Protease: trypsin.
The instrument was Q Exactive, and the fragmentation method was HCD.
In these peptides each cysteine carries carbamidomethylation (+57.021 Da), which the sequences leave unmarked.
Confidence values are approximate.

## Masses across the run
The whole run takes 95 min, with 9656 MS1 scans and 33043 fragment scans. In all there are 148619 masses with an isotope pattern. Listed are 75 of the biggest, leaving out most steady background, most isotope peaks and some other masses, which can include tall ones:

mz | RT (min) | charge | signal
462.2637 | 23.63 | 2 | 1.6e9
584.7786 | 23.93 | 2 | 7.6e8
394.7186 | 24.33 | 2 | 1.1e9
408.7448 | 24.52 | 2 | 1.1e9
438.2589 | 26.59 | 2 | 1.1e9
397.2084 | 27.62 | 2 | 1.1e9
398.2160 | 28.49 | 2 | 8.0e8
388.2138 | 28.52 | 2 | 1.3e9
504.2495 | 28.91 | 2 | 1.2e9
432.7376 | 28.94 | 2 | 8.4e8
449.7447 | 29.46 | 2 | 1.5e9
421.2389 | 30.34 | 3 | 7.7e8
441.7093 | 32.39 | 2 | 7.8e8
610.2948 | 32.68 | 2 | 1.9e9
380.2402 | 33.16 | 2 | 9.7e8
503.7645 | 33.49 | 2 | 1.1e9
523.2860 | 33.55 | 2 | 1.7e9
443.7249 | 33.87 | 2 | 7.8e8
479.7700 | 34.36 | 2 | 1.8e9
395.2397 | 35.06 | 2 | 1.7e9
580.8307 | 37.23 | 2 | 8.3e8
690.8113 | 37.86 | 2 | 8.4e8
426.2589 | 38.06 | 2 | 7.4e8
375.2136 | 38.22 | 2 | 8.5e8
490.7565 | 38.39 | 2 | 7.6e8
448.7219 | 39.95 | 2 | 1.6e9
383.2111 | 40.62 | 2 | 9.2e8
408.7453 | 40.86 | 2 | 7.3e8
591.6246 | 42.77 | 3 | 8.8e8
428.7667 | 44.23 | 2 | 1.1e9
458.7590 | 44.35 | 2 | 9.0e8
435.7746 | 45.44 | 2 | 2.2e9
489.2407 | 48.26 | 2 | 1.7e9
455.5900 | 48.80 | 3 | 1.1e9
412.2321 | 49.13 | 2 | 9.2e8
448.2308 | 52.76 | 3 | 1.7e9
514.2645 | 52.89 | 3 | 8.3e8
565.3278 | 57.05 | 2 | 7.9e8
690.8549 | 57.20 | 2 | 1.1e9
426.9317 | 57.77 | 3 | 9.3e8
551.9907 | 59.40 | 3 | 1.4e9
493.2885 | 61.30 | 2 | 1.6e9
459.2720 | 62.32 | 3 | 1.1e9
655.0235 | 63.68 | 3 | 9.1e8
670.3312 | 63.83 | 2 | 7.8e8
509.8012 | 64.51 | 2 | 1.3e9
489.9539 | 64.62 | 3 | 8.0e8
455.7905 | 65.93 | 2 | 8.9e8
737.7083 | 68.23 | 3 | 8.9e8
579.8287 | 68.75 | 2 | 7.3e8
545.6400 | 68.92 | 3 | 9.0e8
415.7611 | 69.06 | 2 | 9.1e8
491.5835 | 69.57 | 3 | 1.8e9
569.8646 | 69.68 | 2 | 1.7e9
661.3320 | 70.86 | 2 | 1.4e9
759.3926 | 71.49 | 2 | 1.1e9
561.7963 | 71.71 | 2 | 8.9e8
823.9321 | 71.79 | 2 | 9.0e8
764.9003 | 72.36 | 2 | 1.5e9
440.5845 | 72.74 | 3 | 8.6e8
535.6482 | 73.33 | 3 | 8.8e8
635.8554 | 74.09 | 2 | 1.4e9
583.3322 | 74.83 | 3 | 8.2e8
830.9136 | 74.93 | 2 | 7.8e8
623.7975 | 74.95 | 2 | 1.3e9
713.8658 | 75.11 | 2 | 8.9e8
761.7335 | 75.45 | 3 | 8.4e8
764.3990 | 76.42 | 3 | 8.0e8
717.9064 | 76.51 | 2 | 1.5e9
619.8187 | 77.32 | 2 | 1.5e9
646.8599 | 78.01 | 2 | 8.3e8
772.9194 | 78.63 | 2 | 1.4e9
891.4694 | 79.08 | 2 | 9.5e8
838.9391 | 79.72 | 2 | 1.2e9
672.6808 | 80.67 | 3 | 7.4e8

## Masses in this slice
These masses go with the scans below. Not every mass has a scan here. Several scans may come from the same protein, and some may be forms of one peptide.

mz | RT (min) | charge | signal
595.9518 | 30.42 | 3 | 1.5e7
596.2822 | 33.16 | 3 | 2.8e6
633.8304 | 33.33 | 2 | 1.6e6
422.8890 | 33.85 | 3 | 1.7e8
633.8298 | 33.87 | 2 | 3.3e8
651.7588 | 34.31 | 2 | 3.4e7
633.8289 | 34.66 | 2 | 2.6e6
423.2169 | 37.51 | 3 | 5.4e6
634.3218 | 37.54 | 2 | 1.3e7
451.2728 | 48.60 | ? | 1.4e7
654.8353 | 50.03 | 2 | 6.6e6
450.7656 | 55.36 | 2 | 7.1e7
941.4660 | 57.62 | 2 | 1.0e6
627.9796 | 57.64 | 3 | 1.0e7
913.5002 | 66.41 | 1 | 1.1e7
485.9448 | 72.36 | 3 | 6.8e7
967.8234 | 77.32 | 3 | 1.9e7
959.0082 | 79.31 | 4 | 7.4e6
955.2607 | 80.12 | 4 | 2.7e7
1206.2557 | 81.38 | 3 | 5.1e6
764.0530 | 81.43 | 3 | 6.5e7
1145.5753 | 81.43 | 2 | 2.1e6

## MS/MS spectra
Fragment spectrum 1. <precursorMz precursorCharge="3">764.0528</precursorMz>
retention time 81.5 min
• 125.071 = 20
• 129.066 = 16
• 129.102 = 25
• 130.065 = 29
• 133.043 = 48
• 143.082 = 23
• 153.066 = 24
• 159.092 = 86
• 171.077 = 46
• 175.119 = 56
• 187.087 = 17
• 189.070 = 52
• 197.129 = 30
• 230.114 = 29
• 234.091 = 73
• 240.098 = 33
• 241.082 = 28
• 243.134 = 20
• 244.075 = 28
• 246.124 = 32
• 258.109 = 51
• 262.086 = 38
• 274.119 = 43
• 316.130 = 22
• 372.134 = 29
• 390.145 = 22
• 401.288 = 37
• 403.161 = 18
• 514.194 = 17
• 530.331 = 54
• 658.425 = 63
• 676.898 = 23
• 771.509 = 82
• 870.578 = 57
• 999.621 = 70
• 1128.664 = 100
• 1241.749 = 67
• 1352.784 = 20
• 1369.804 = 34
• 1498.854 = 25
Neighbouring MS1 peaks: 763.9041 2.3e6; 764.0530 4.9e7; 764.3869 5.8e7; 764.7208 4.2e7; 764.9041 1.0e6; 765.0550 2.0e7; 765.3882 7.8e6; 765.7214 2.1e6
Ion assignments: 133.043 a1; 159.092 imm(W); 175.119 y1; 230.114 TQ internal; 234.091 a2; 240.098 QE-H2O internal; 243.134 LE internal; 244.075 b2-H2O; 246.124 SW-CO internal; 258.109 QE internal; 262.086 b2; 274.119 SW internal; 316.130 WE internal; 372.134 b3-H2O; 390.145 b3; 401.288 y3; 403.161 ESW internal; 530.331 y4; 658.425 y5; 676.898 y11-NH3++; 771.509 y6; 870.578 y7; 999.621 y8; 1128.664 y9; 1241.749 y10; 1352.784 y11-NH3; 1369.804 y11; 1498.854 y12
Assignment: CTQESWEQLEEVLKELIR - 0.99

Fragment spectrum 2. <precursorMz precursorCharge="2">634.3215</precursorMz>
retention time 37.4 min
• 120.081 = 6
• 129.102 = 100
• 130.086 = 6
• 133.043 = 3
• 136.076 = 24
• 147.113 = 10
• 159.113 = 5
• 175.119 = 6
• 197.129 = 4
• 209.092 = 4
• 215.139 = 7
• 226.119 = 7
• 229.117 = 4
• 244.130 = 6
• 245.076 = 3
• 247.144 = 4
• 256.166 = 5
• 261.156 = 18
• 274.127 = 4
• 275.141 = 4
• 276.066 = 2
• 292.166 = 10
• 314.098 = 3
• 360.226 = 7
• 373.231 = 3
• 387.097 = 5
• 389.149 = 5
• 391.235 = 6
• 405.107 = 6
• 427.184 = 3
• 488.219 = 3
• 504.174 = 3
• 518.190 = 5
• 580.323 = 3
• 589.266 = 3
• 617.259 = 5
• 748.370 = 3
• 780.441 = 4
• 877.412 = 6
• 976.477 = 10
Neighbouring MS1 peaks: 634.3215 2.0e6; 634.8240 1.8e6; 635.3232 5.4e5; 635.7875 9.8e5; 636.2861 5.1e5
Ion assignments: 129.102 y1-H2O; 130.086 y1-NH3; 133.043 imm(C(cam)); 136.076 imm(Y); 147.113 y1; 244.130 y2-NH3; 261.156 y2; 275.141 b2-NH3; 292.166 b2; 360.226 y3; 387.097 EN[+0.9840]C-H2O internal; 389.149 N[+0.9840]CL internal; 391.235 b3; 405.107 EN[+0.9840]C internal; 488.219 N[+0.9840]CLV internal; 504.174 VEN[+0.9840]C internal; 518.190 EN[+0.9840]CL internal; 748.370 y6; 877.412 y7; 976.477 y8
Assignment: YKVEN[+0.9840]CLVNK - 0.95

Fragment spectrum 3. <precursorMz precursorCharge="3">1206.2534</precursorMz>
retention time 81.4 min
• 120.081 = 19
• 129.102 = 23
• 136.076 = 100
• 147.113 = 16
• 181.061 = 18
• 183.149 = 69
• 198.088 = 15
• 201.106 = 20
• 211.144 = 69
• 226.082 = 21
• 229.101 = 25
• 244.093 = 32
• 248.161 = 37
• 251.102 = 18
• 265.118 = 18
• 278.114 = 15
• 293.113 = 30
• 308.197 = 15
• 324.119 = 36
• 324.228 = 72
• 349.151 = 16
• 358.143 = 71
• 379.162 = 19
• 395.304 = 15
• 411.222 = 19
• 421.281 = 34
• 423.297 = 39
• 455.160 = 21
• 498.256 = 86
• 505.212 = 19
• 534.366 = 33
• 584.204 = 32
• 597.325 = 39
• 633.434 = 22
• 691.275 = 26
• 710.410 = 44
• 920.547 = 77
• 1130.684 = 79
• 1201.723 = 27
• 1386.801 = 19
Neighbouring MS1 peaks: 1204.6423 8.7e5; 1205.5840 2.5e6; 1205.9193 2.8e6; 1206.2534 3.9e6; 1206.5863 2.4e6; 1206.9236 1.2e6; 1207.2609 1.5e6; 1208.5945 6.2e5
Ion assignments: 120.081 imm(F); 129.102 y1-H2O; 136.076 imm(Y); 147.113 y1; 183.149 PL-CO internal; 201.106 PM-CO internal; 211.144 PL internal; 226.082 b2-H2O; 229.101 PM internal; 244.093 b2; 248.161 y2; 251.102 YS internal; 265.118 YT internal; 278.114 NY internal; 293.113 YE internal; 308.197 PLP internal; 324.119 b3-NH3; 324.228 LPI internal; 349.151 YGQ internal; 358.143 PME internal; 411.222 y3; 421.281 PLPI internal; 423.297 PILV internal; 455.160 b4-NH3; 498.256 y4; 505.212 PMEF internal; 534.366 PLPIL internal; 584.204 b5-NH3; 597.325 y5; 633.434 PLPILV internal; 691.275 PMEFAD internal; 710.410 y6; 920.547 y8; 1130.684 y10; 1201.723 y11; 1386.801 y13
Assignment: QDPMEFADKFLYEYSSNYGQAPLPILVSYTK at M+2 - 0.80; or QDPMEFADKFLYEYSSN[+0.9840]YGQAPLPILVSYTK at M+1 - 0.10

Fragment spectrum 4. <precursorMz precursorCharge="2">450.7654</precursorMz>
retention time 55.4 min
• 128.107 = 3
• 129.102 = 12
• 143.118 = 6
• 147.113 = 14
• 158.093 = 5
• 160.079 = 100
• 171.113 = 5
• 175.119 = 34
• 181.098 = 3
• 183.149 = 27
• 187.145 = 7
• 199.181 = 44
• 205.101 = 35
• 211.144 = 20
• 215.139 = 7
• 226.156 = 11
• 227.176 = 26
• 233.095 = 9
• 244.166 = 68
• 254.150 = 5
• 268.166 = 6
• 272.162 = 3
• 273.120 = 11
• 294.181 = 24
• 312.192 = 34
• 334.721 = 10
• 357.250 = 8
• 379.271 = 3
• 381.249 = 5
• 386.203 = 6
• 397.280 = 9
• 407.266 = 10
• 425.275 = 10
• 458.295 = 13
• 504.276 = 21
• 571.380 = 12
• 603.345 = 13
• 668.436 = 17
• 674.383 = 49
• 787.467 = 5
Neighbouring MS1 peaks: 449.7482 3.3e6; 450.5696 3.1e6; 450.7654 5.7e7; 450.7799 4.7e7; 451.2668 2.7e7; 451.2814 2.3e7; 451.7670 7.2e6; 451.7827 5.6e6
Ion assignments: 129.102 y1-H2O; 147.113 y1; 205.101 a2; 226.156 y2-H2O; 233.095 b2; 244.166 y2; 294.181 TPL-H2O internal; 312.192 TPL internal; 334.721 y6++; 357.250 y3; 425.275 PLTL internal; 458.295 y4; 571.380 y5; 668.436 y6
Assignment: MTPLTLPK - 0.99
Probably co-isolated: LLAVTIDR [z=2] - 175.119 y1; 227.176 b2; 397.280 b4; 504.276 y4; 603.345 y5; 674.383 y6; 787.467 y7

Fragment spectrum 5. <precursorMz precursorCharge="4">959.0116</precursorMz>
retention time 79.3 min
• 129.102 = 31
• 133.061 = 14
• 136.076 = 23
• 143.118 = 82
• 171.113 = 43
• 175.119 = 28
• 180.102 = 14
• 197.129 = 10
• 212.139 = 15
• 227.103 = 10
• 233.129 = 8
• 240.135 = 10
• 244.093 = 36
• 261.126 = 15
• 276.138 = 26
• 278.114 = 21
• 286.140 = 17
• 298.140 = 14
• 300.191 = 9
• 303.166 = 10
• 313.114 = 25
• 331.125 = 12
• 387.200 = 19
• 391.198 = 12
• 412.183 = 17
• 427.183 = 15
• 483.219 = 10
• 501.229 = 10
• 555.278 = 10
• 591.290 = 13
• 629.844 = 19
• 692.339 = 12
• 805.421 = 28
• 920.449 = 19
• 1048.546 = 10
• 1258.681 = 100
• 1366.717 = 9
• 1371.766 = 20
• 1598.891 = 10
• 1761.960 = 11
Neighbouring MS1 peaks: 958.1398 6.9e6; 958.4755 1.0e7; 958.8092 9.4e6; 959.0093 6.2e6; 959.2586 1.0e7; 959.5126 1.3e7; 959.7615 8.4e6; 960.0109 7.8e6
Ion assignments: 136.076 imm(Y); 143.118 a2; 171.113 b2; 175.119 y1; 227.103 PE internal; 244.093 DQ internal; 261.126 LM[+15.9949] internal; 276.138 M[+15.9949]K internal; 278.114 YN internal; 286.140 b3; 298.140 PEA internal; 300.191 SVL internal; 313.114 DQS-H2O internal; 331.125 DQS internal; 387.200 y3; 391.198 YNL internal; 427.183 PEAE internal; 483.219 b5-H2O; 501.229 b5; 591.290 y5; 629.844 y11++; 692.339 y6; 805.421 y7; 920.449 y8; 1048.546 y9; 1258.681 y11; 1366.717 y25++; 1371.766 y12; 1598.891 y14; 1761.960 y15
Assignment: AVDQSVLLM[+15.9949]KPEAELSSSAVYNLLPLKDLTGFPDR - 0.90

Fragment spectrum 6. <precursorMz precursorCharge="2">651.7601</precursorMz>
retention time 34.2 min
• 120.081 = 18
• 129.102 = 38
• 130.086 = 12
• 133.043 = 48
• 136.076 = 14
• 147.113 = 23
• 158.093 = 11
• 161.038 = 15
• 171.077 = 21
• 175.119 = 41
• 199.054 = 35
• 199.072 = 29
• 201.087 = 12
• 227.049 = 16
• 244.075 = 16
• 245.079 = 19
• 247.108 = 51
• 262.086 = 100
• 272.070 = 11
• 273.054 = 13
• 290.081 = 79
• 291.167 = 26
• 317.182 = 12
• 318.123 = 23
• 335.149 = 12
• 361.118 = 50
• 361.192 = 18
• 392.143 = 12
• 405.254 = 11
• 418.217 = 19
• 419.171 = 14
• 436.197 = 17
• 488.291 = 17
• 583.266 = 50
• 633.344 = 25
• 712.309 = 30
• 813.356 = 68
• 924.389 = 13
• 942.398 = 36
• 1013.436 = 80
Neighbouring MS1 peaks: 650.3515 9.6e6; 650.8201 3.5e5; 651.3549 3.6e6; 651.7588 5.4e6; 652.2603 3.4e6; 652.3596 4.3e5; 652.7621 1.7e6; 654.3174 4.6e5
Ion assignments: 120.081 imm(F); 133.043 a1; 158.093 y1-NH3; 175.119 y1; 201.087 EA internal; 262.086 a2; 272.070 b2-H2O; 290.081 b2; 318.123 y2-NH3; 335.149 y2; 361.118 b3; 419.171 y3-NH3; 436.197 y3; 583.266 y4; 712.309 y5; 813.356 y6; 924.389 y7-H2O; 942.398 y7; 1013.436 y8
Assignment: CEAETEFTCR - 0.99

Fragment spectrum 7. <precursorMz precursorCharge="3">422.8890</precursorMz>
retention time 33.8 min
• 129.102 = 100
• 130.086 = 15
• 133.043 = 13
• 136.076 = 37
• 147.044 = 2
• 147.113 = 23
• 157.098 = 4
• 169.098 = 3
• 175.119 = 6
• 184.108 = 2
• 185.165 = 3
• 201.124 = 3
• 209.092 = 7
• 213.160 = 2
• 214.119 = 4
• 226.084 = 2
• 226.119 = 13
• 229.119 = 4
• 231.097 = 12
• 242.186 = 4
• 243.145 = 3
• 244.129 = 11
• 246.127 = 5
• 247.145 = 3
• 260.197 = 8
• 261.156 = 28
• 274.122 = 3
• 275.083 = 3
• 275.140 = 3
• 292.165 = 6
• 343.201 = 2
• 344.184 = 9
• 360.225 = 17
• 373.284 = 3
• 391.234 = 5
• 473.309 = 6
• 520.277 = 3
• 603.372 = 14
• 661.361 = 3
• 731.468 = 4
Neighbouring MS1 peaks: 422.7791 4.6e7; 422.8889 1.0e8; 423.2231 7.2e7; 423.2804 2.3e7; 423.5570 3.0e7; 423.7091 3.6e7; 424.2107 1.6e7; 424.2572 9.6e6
Against scan 2, the neutral mass is about 0.98 Da lighter. Shared peaks include scan 2's b2, b3, y1, y2 and y3.
Ion assignments: 129.102 y1-H2O; 130.086 y1-NH3; 133.043 imm(C(cam)); 136.076 imm(Y); 147.113 y1; 243.145 y2-H2O; 244.129 y2-NH3; 261.156 y2; 275.140 b2-NH3; 292.165 b2; 343.201 y3-NH3; 360.225 y3; 391.234 b3; 473.309 y4; 520.277 b4
Assignment: YKVENCLVNK - 0.99

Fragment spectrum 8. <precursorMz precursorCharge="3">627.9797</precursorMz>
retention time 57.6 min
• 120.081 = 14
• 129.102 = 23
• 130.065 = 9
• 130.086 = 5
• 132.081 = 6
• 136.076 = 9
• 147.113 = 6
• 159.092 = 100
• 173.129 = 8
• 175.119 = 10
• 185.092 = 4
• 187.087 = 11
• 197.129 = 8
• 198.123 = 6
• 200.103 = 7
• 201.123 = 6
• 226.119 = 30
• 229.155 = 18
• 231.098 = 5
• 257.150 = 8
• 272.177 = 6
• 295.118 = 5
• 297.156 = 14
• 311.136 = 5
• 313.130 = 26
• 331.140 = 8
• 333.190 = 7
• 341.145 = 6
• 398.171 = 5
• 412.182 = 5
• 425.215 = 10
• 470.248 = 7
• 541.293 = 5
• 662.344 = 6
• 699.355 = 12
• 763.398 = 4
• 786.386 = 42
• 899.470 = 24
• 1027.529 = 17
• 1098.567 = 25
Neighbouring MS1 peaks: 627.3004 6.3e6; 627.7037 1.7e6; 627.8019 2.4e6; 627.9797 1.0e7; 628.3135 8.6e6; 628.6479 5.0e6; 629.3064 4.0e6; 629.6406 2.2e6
Ion assignments: 159.092 imm(W); 173.129 IS-CO internal; 175.119 y1; 198.123 PQ-CO internal; 200.103 QA internal; 201.123 IS internal; 226.119 PQ internal; 297.156 PQA internal; 313.130 b3-H2O; 331.140 b3; 333.190 y3; 341.145 DPQ internal; 412.182 DPQA internal; 425.215 PQAQ internal; 470.248 y4; 662.344 y13++; 699.355 y7; 786.386 y8; 899.470 y9; 1027.529 y10; 1098.567 y11
Assignment: GSWLDPQAQISASAHASR - 0.99

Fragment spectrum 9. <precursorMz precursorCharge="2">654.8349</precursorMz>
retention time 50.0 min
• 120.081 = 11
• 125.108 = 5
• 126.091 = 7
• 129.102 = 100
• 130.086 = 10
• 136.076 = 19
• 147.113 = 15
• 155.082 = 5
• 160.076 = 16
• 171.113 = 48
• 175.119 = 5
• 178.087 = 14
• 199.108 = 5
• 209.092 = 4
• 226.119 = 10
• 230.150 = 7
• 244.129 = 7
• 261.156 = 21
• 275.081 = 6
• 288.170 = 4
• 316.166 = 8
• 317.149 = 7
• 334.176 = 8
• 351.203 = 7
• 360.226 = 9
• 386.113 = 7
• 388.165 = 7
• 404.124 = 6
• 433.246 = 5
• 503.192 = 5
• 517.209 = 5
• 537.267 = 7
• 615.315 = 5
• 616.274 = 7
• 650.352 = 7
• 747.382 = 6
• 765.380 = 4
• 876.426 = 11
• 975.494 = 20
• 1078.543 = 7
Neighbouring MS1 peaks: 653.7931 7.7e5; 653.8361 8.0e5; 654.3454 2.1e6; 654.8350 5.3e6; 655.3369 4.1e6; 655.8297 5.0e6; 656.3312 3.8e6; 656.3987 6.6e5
Relative to scan 7, the neutral mass is about 42.01 Da heavier. Shared peaks include scan 7's y1, y2 and y3. Moved by the same mass: that scan's b2 to 334.176, b3 to 433.246.
Ion assignments: 129.102 y1-H2O; 130.086 y1-NH3; 136.076 imm(Y); 147.113 y1; 178.087 a1; 244.129 y2-NH3; 261.156 y2; 316.166 b2-H2O; 317.149 b2-NH3; 334.176 b2; 360.226 y3; 386.113 ENC-H2O internal; 388.165 NCL internal; 404.124 ENC internal; 433.246 b3; 503.192 VENC internal; 517.209 ENCL internal; 747.382 y6; 876.426 y7; 975.494 y8
Assignment: [+42.0106]-YKVENCLVNK - 0.85

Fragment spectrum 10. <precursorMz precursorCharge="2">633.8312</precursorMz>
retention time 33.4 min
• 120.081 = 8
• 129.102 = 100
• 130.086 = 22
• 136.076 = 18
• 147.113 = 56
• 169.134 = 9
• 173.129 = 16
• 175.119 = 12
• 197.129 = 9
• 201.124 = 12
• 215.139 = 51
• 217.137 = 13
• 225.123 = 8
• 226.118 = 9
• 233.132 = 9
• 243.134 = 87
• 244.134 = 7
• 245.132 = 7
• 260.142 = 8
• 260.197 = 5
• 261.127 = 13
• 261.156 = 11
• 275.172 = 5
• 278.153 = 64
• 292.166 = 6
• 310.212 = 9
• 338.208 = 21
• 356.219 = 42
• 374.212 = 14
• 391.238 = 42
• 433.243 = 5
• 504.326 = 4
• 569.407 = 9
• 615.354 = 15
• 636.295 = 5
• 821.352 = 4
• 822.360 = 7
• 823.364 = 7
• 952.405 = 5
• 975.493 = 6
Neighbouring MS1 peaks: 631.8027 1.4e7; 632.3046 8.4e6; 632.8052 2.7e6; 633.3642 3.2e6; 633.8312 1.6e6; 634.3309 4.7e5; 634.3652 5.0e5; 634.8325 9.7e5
Same neutral mass as scan 7, in a different charge state and at about the same time. Recurring here: that scan's b2, b3, y1 and y2.
Ion assignments: 129.102 y1-H2O; 130.086 y1-NH3; 136.076 imm(Y); 147.113 y1; 261.156 y2; 292.166 b2; 374.212 b3-NH3; 391.238 b3; 975.493 y8
Assignment: YKVENCLVNK - 0.90

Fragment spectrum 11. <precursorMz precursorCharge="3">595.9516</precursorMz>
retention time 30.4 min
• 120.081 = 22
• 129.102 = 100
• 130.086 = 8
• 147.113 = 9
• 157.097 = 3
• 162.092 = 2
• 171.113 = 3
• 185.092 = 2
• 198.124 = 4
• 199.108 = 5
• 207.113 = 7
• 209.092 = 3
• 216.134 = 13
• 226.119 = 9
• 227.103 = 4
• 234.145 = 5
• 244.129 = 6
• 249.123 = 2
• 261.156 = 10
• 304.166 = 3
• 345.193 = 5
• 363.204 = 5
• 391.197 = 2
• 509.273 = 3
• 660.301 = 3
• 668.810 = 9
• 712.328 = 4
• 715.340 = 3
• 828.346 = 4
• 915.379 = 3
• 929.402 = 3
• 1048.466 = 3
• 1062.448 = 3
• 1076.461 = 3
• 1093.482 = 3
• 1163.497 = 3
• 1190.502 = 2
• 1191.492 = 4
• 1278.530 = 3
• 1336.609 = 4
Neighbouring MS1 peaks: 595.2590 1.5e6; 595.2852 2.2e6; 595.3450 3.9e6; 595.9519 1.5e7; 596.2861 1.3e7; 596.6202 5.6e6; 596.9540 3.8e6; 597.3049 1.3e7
Ion assignments: 120.081 imm(F); 129.102 y1-H2O; 130.086 y1-NH3; 147.113 y1; 198.124 b2-H2O; 199.108 b2-NH3; 216.134 b2; 244.129 y2-NH3; 261.156 y2; 345.193 b3-H2O; 363.204 b3; 391.197 y3-NH3; 509.273 y4; 660.301 y11-NH3++; 668.810 y11++; 712.328 y12++; 1093.482 y9-NH3; 1336.609 y11
Assignment: SKFSPENTRDDTFNK - 0.90

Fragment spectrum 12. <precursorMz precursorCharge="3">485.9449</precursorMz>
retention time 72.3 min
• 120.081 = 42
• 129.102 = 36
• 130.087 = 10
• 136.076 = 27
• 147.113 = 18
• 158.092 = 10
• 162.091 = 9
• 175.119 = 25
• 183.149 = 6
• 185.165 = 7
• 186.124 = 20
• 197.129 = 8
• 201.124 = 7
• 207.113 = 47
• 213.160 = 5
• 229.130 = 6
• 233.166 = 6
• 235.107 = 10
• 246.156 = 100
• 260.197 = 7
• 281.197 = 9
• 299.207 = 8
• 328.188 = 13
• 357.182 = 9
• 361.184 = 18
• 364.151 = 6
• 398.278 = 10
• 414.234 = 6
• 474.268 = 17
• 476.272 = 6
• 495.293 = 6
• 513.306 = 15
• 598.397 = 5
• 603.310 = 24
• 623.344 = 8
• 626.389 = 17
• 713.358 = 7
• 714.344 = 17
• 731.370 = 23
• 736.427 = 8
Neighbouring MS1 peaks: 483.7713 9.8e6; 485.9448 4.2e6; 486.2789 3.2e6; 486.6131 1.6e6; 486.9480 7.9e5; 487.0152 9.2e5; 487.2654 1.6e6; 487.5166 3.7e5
Ion assignments: 158.092 y1-NH3; 175.119 y1; 185.165 IV-CO internal; 186.124 b2; 213.160 IV internal; 229.130 y2-NH3; 246.156 y2; 281.197 b3-H2O; 299.207 b3; 328.188 IVD internal; 357.182 y6-H2O++; 361.184 y3; 398.278 b4; 474.268 y4; 495.293 b5-H2O; 513.306 b5; 598.397 a6; 603.310 y5; 626.389 b6; 713.358 y6-H2O; 714.344 y6-NH3; 731.370 y6
Assignment: GKIVDLVQELDAR - 0.99

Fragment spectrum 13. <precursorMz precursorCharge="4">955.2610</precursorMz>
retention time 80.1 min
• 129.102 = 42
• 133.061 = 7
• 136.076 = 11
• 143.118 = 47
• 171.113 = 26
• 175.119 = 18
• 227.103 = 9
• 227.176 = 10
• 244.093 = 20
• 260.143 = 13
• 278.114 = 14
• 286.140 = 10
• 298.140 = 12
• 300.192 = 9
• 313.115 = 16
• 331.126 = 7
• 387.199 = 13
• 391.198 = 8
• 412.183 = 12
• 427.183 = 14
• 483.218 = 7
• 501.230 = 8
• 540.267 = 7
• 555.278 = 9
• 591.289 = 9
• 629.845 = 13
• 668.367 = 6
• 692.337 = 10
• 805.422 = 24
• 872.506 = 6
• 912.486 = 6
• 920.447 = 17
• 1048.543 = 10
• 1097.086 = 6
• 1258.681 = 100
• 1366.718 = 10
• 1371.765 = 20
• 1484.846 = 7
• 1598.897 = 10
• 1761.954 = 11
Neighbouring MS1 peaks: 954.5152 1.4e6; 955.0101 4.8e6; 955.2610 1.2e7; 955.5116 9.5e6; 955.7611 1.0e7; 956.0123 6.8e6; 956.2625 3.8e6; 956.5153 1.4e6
Ion assignments: 136.076 imm(Y); 143.118 a2; 171.113 b2; 175.119 y1; 227.103 PE internal; 227.176 LL internal; 244.093 DQ internal; 260.143 MK internal; 278.114 YN internal; 286.140 b3; 298.140 PEA internal; 300.192 SVL internal; 313.115 DQS-H2O internal; 331.126 DQS internal; 387.199 y3; 391.198 YNL internal; 427.183 PEAE internal; 483.218 b5-H2O; 501.230 b5; 540.267 PEAEL internal; 591.289 y5; 629.845 y11++; 692.337 y6; 805.422 y7; 912.486 y33++++; 920.447 y8; 1048.543 y9; 1097.086 y20++; 1258.681 y11; 1366.718 y25++; 1371.765 y12; 1484.846 y13; 1598.897 y14; 1761.954 y15
Assignment: AVDQSVLLMKPEAELSSSAVYNLLPLKDLTGFPDR at M+1 - 0.99

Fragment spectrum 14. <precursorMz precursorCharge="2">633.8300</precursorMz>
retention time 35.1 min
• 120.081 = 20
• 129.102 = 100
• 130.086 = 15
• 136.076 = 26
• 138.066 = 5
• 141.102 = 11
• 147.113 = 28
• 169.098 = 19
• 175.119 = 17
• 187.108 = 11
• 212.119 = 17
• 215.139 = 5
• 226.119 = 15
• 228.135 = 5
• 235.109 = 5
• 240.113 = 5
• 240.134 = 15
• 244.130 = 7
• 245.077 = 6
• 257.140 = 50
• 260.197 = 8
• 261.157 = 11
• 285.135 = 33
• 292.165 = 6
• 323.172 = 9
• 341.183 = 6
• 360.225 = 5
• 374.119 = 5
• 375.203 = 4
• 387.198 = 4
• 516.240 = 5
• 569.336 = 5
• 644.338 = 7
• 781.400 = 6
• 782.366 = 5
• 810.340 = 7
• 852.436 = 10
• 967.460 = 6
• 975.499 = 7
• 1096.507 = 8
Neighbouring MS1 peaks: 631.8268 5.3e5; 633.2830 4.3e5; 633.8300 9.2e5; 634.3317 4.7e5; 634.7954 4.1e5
The same neutral mass as scan 7, at another charge. The peaks in common include that scan's b2, y1, y2 and y3.
Ion assignments: 129.102 y1-H2O; 130.086 y1-NH3; 136.076 imm(Y); 147.113 y1; 244.130 y2-NH3; 261.157 y2; 292.165 b2; 360.225 y3; 975.499 y8
Assignment: YKVENCLVNK - 0.90

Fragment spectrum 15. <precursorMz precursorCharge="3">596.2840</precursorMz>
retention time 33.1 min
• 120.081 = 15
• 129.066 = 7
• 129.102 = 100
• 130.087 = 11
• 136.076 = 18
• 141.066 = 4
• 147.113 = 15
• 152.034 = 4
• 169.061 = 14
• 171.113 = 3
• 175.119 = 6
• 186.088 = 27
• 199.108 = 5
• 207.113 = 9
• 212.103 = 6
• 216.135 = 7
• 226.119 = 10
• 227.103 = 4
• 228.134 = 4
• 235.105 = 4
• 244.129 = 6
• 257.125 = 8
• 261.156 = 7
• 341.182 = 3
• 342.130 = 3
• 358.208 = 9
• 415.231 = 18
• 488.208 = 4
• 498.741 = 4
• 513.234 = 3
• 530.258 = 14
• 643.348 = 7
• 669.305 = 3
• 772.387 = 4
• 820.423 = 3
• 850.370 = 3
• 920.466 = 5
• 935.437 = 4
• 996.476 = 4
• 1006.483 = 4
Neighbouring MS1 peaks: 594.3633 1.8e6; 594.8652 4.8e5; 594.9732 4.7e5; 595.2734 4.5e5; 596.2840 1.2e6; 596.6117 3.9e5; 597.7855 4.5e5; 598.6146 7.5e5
Compared with scan 11, the neutral mass is about 1.00 Da heavier. Recurring here: that scan's b2, y1 and y2. Shifted by that mass, divided by the ion's charge: scan 11's y11++ to 669.305.
Ion assignments: 120.081 imm(F); 129.102 y1-H2O; 130.087 y1-NH3; 147.113 y1; 199.108 b2-NH3; 216.135 b2; 244.129 y2-NH3; 261.156 y2; 342.130 PEN[+0.9840] internal; 488.208 N[+0.9840]TRD internal; 498.741 y8++; 530.258 b5-NH3; 669.305 y11++; 996.476 y8
Assignment: SKFSPEN[+0.9840]TRDDTFNK - 0.70; or SKFSPENTRDDTFNK at M+1 - 0.05

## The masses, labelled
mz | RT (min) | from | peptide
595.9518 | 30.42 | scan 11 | SKFSPENTRDDTFNK
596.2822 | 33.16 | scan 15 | SKFSPEN[+0.9840]TRDDTFNK (uncertain)
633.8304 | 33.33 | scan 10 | YKVENCLVNK
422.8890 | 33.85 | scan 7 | YKVENCLVNK
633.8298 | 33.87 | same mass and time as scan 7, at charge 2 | YKVENCLVNK
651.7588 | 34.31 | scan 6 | CEAETEFTCR
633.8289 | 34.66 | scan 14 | YKVENCLVNK
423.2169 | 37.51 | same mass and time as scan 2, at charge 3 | YKVEN[+0.9840]CLVNK
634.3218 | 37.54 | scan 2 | YKVEN[+0.9840]CLVNK
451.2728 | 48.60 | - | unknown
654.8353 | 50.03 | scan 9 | [+42.0106]-YKVENCLVNK
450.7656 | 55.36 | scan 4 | MTPLTLPK
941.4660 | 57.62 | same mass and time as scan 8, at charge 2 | GSWLDPQAQISASAHASR
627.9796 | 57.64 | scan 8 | GSWLDPQAQISASAHASR
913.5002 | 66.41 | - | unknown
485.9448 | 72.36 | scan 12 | GKIVDLVQELDAR
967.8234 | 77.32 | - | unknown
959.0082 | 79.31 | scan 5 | AVDQSVLLM[+15.9949]KPEAELSSSAVYNLLPLKDLTGFPDR
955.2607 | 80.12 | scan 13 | AVDQSVLLMKPEAELSSSAVYNLLPLKDLTGFPDR at M+1
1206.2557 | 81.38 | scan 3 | QDPMEFADKFLYEYSSNYGQAPLPILVSYTK at M+2 (uncertain)
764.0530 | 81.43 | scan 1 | CTQESWEQLEEVLKELIR
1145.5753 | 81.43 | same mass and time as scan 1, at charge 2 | CTQESWEQLEEVLKELIR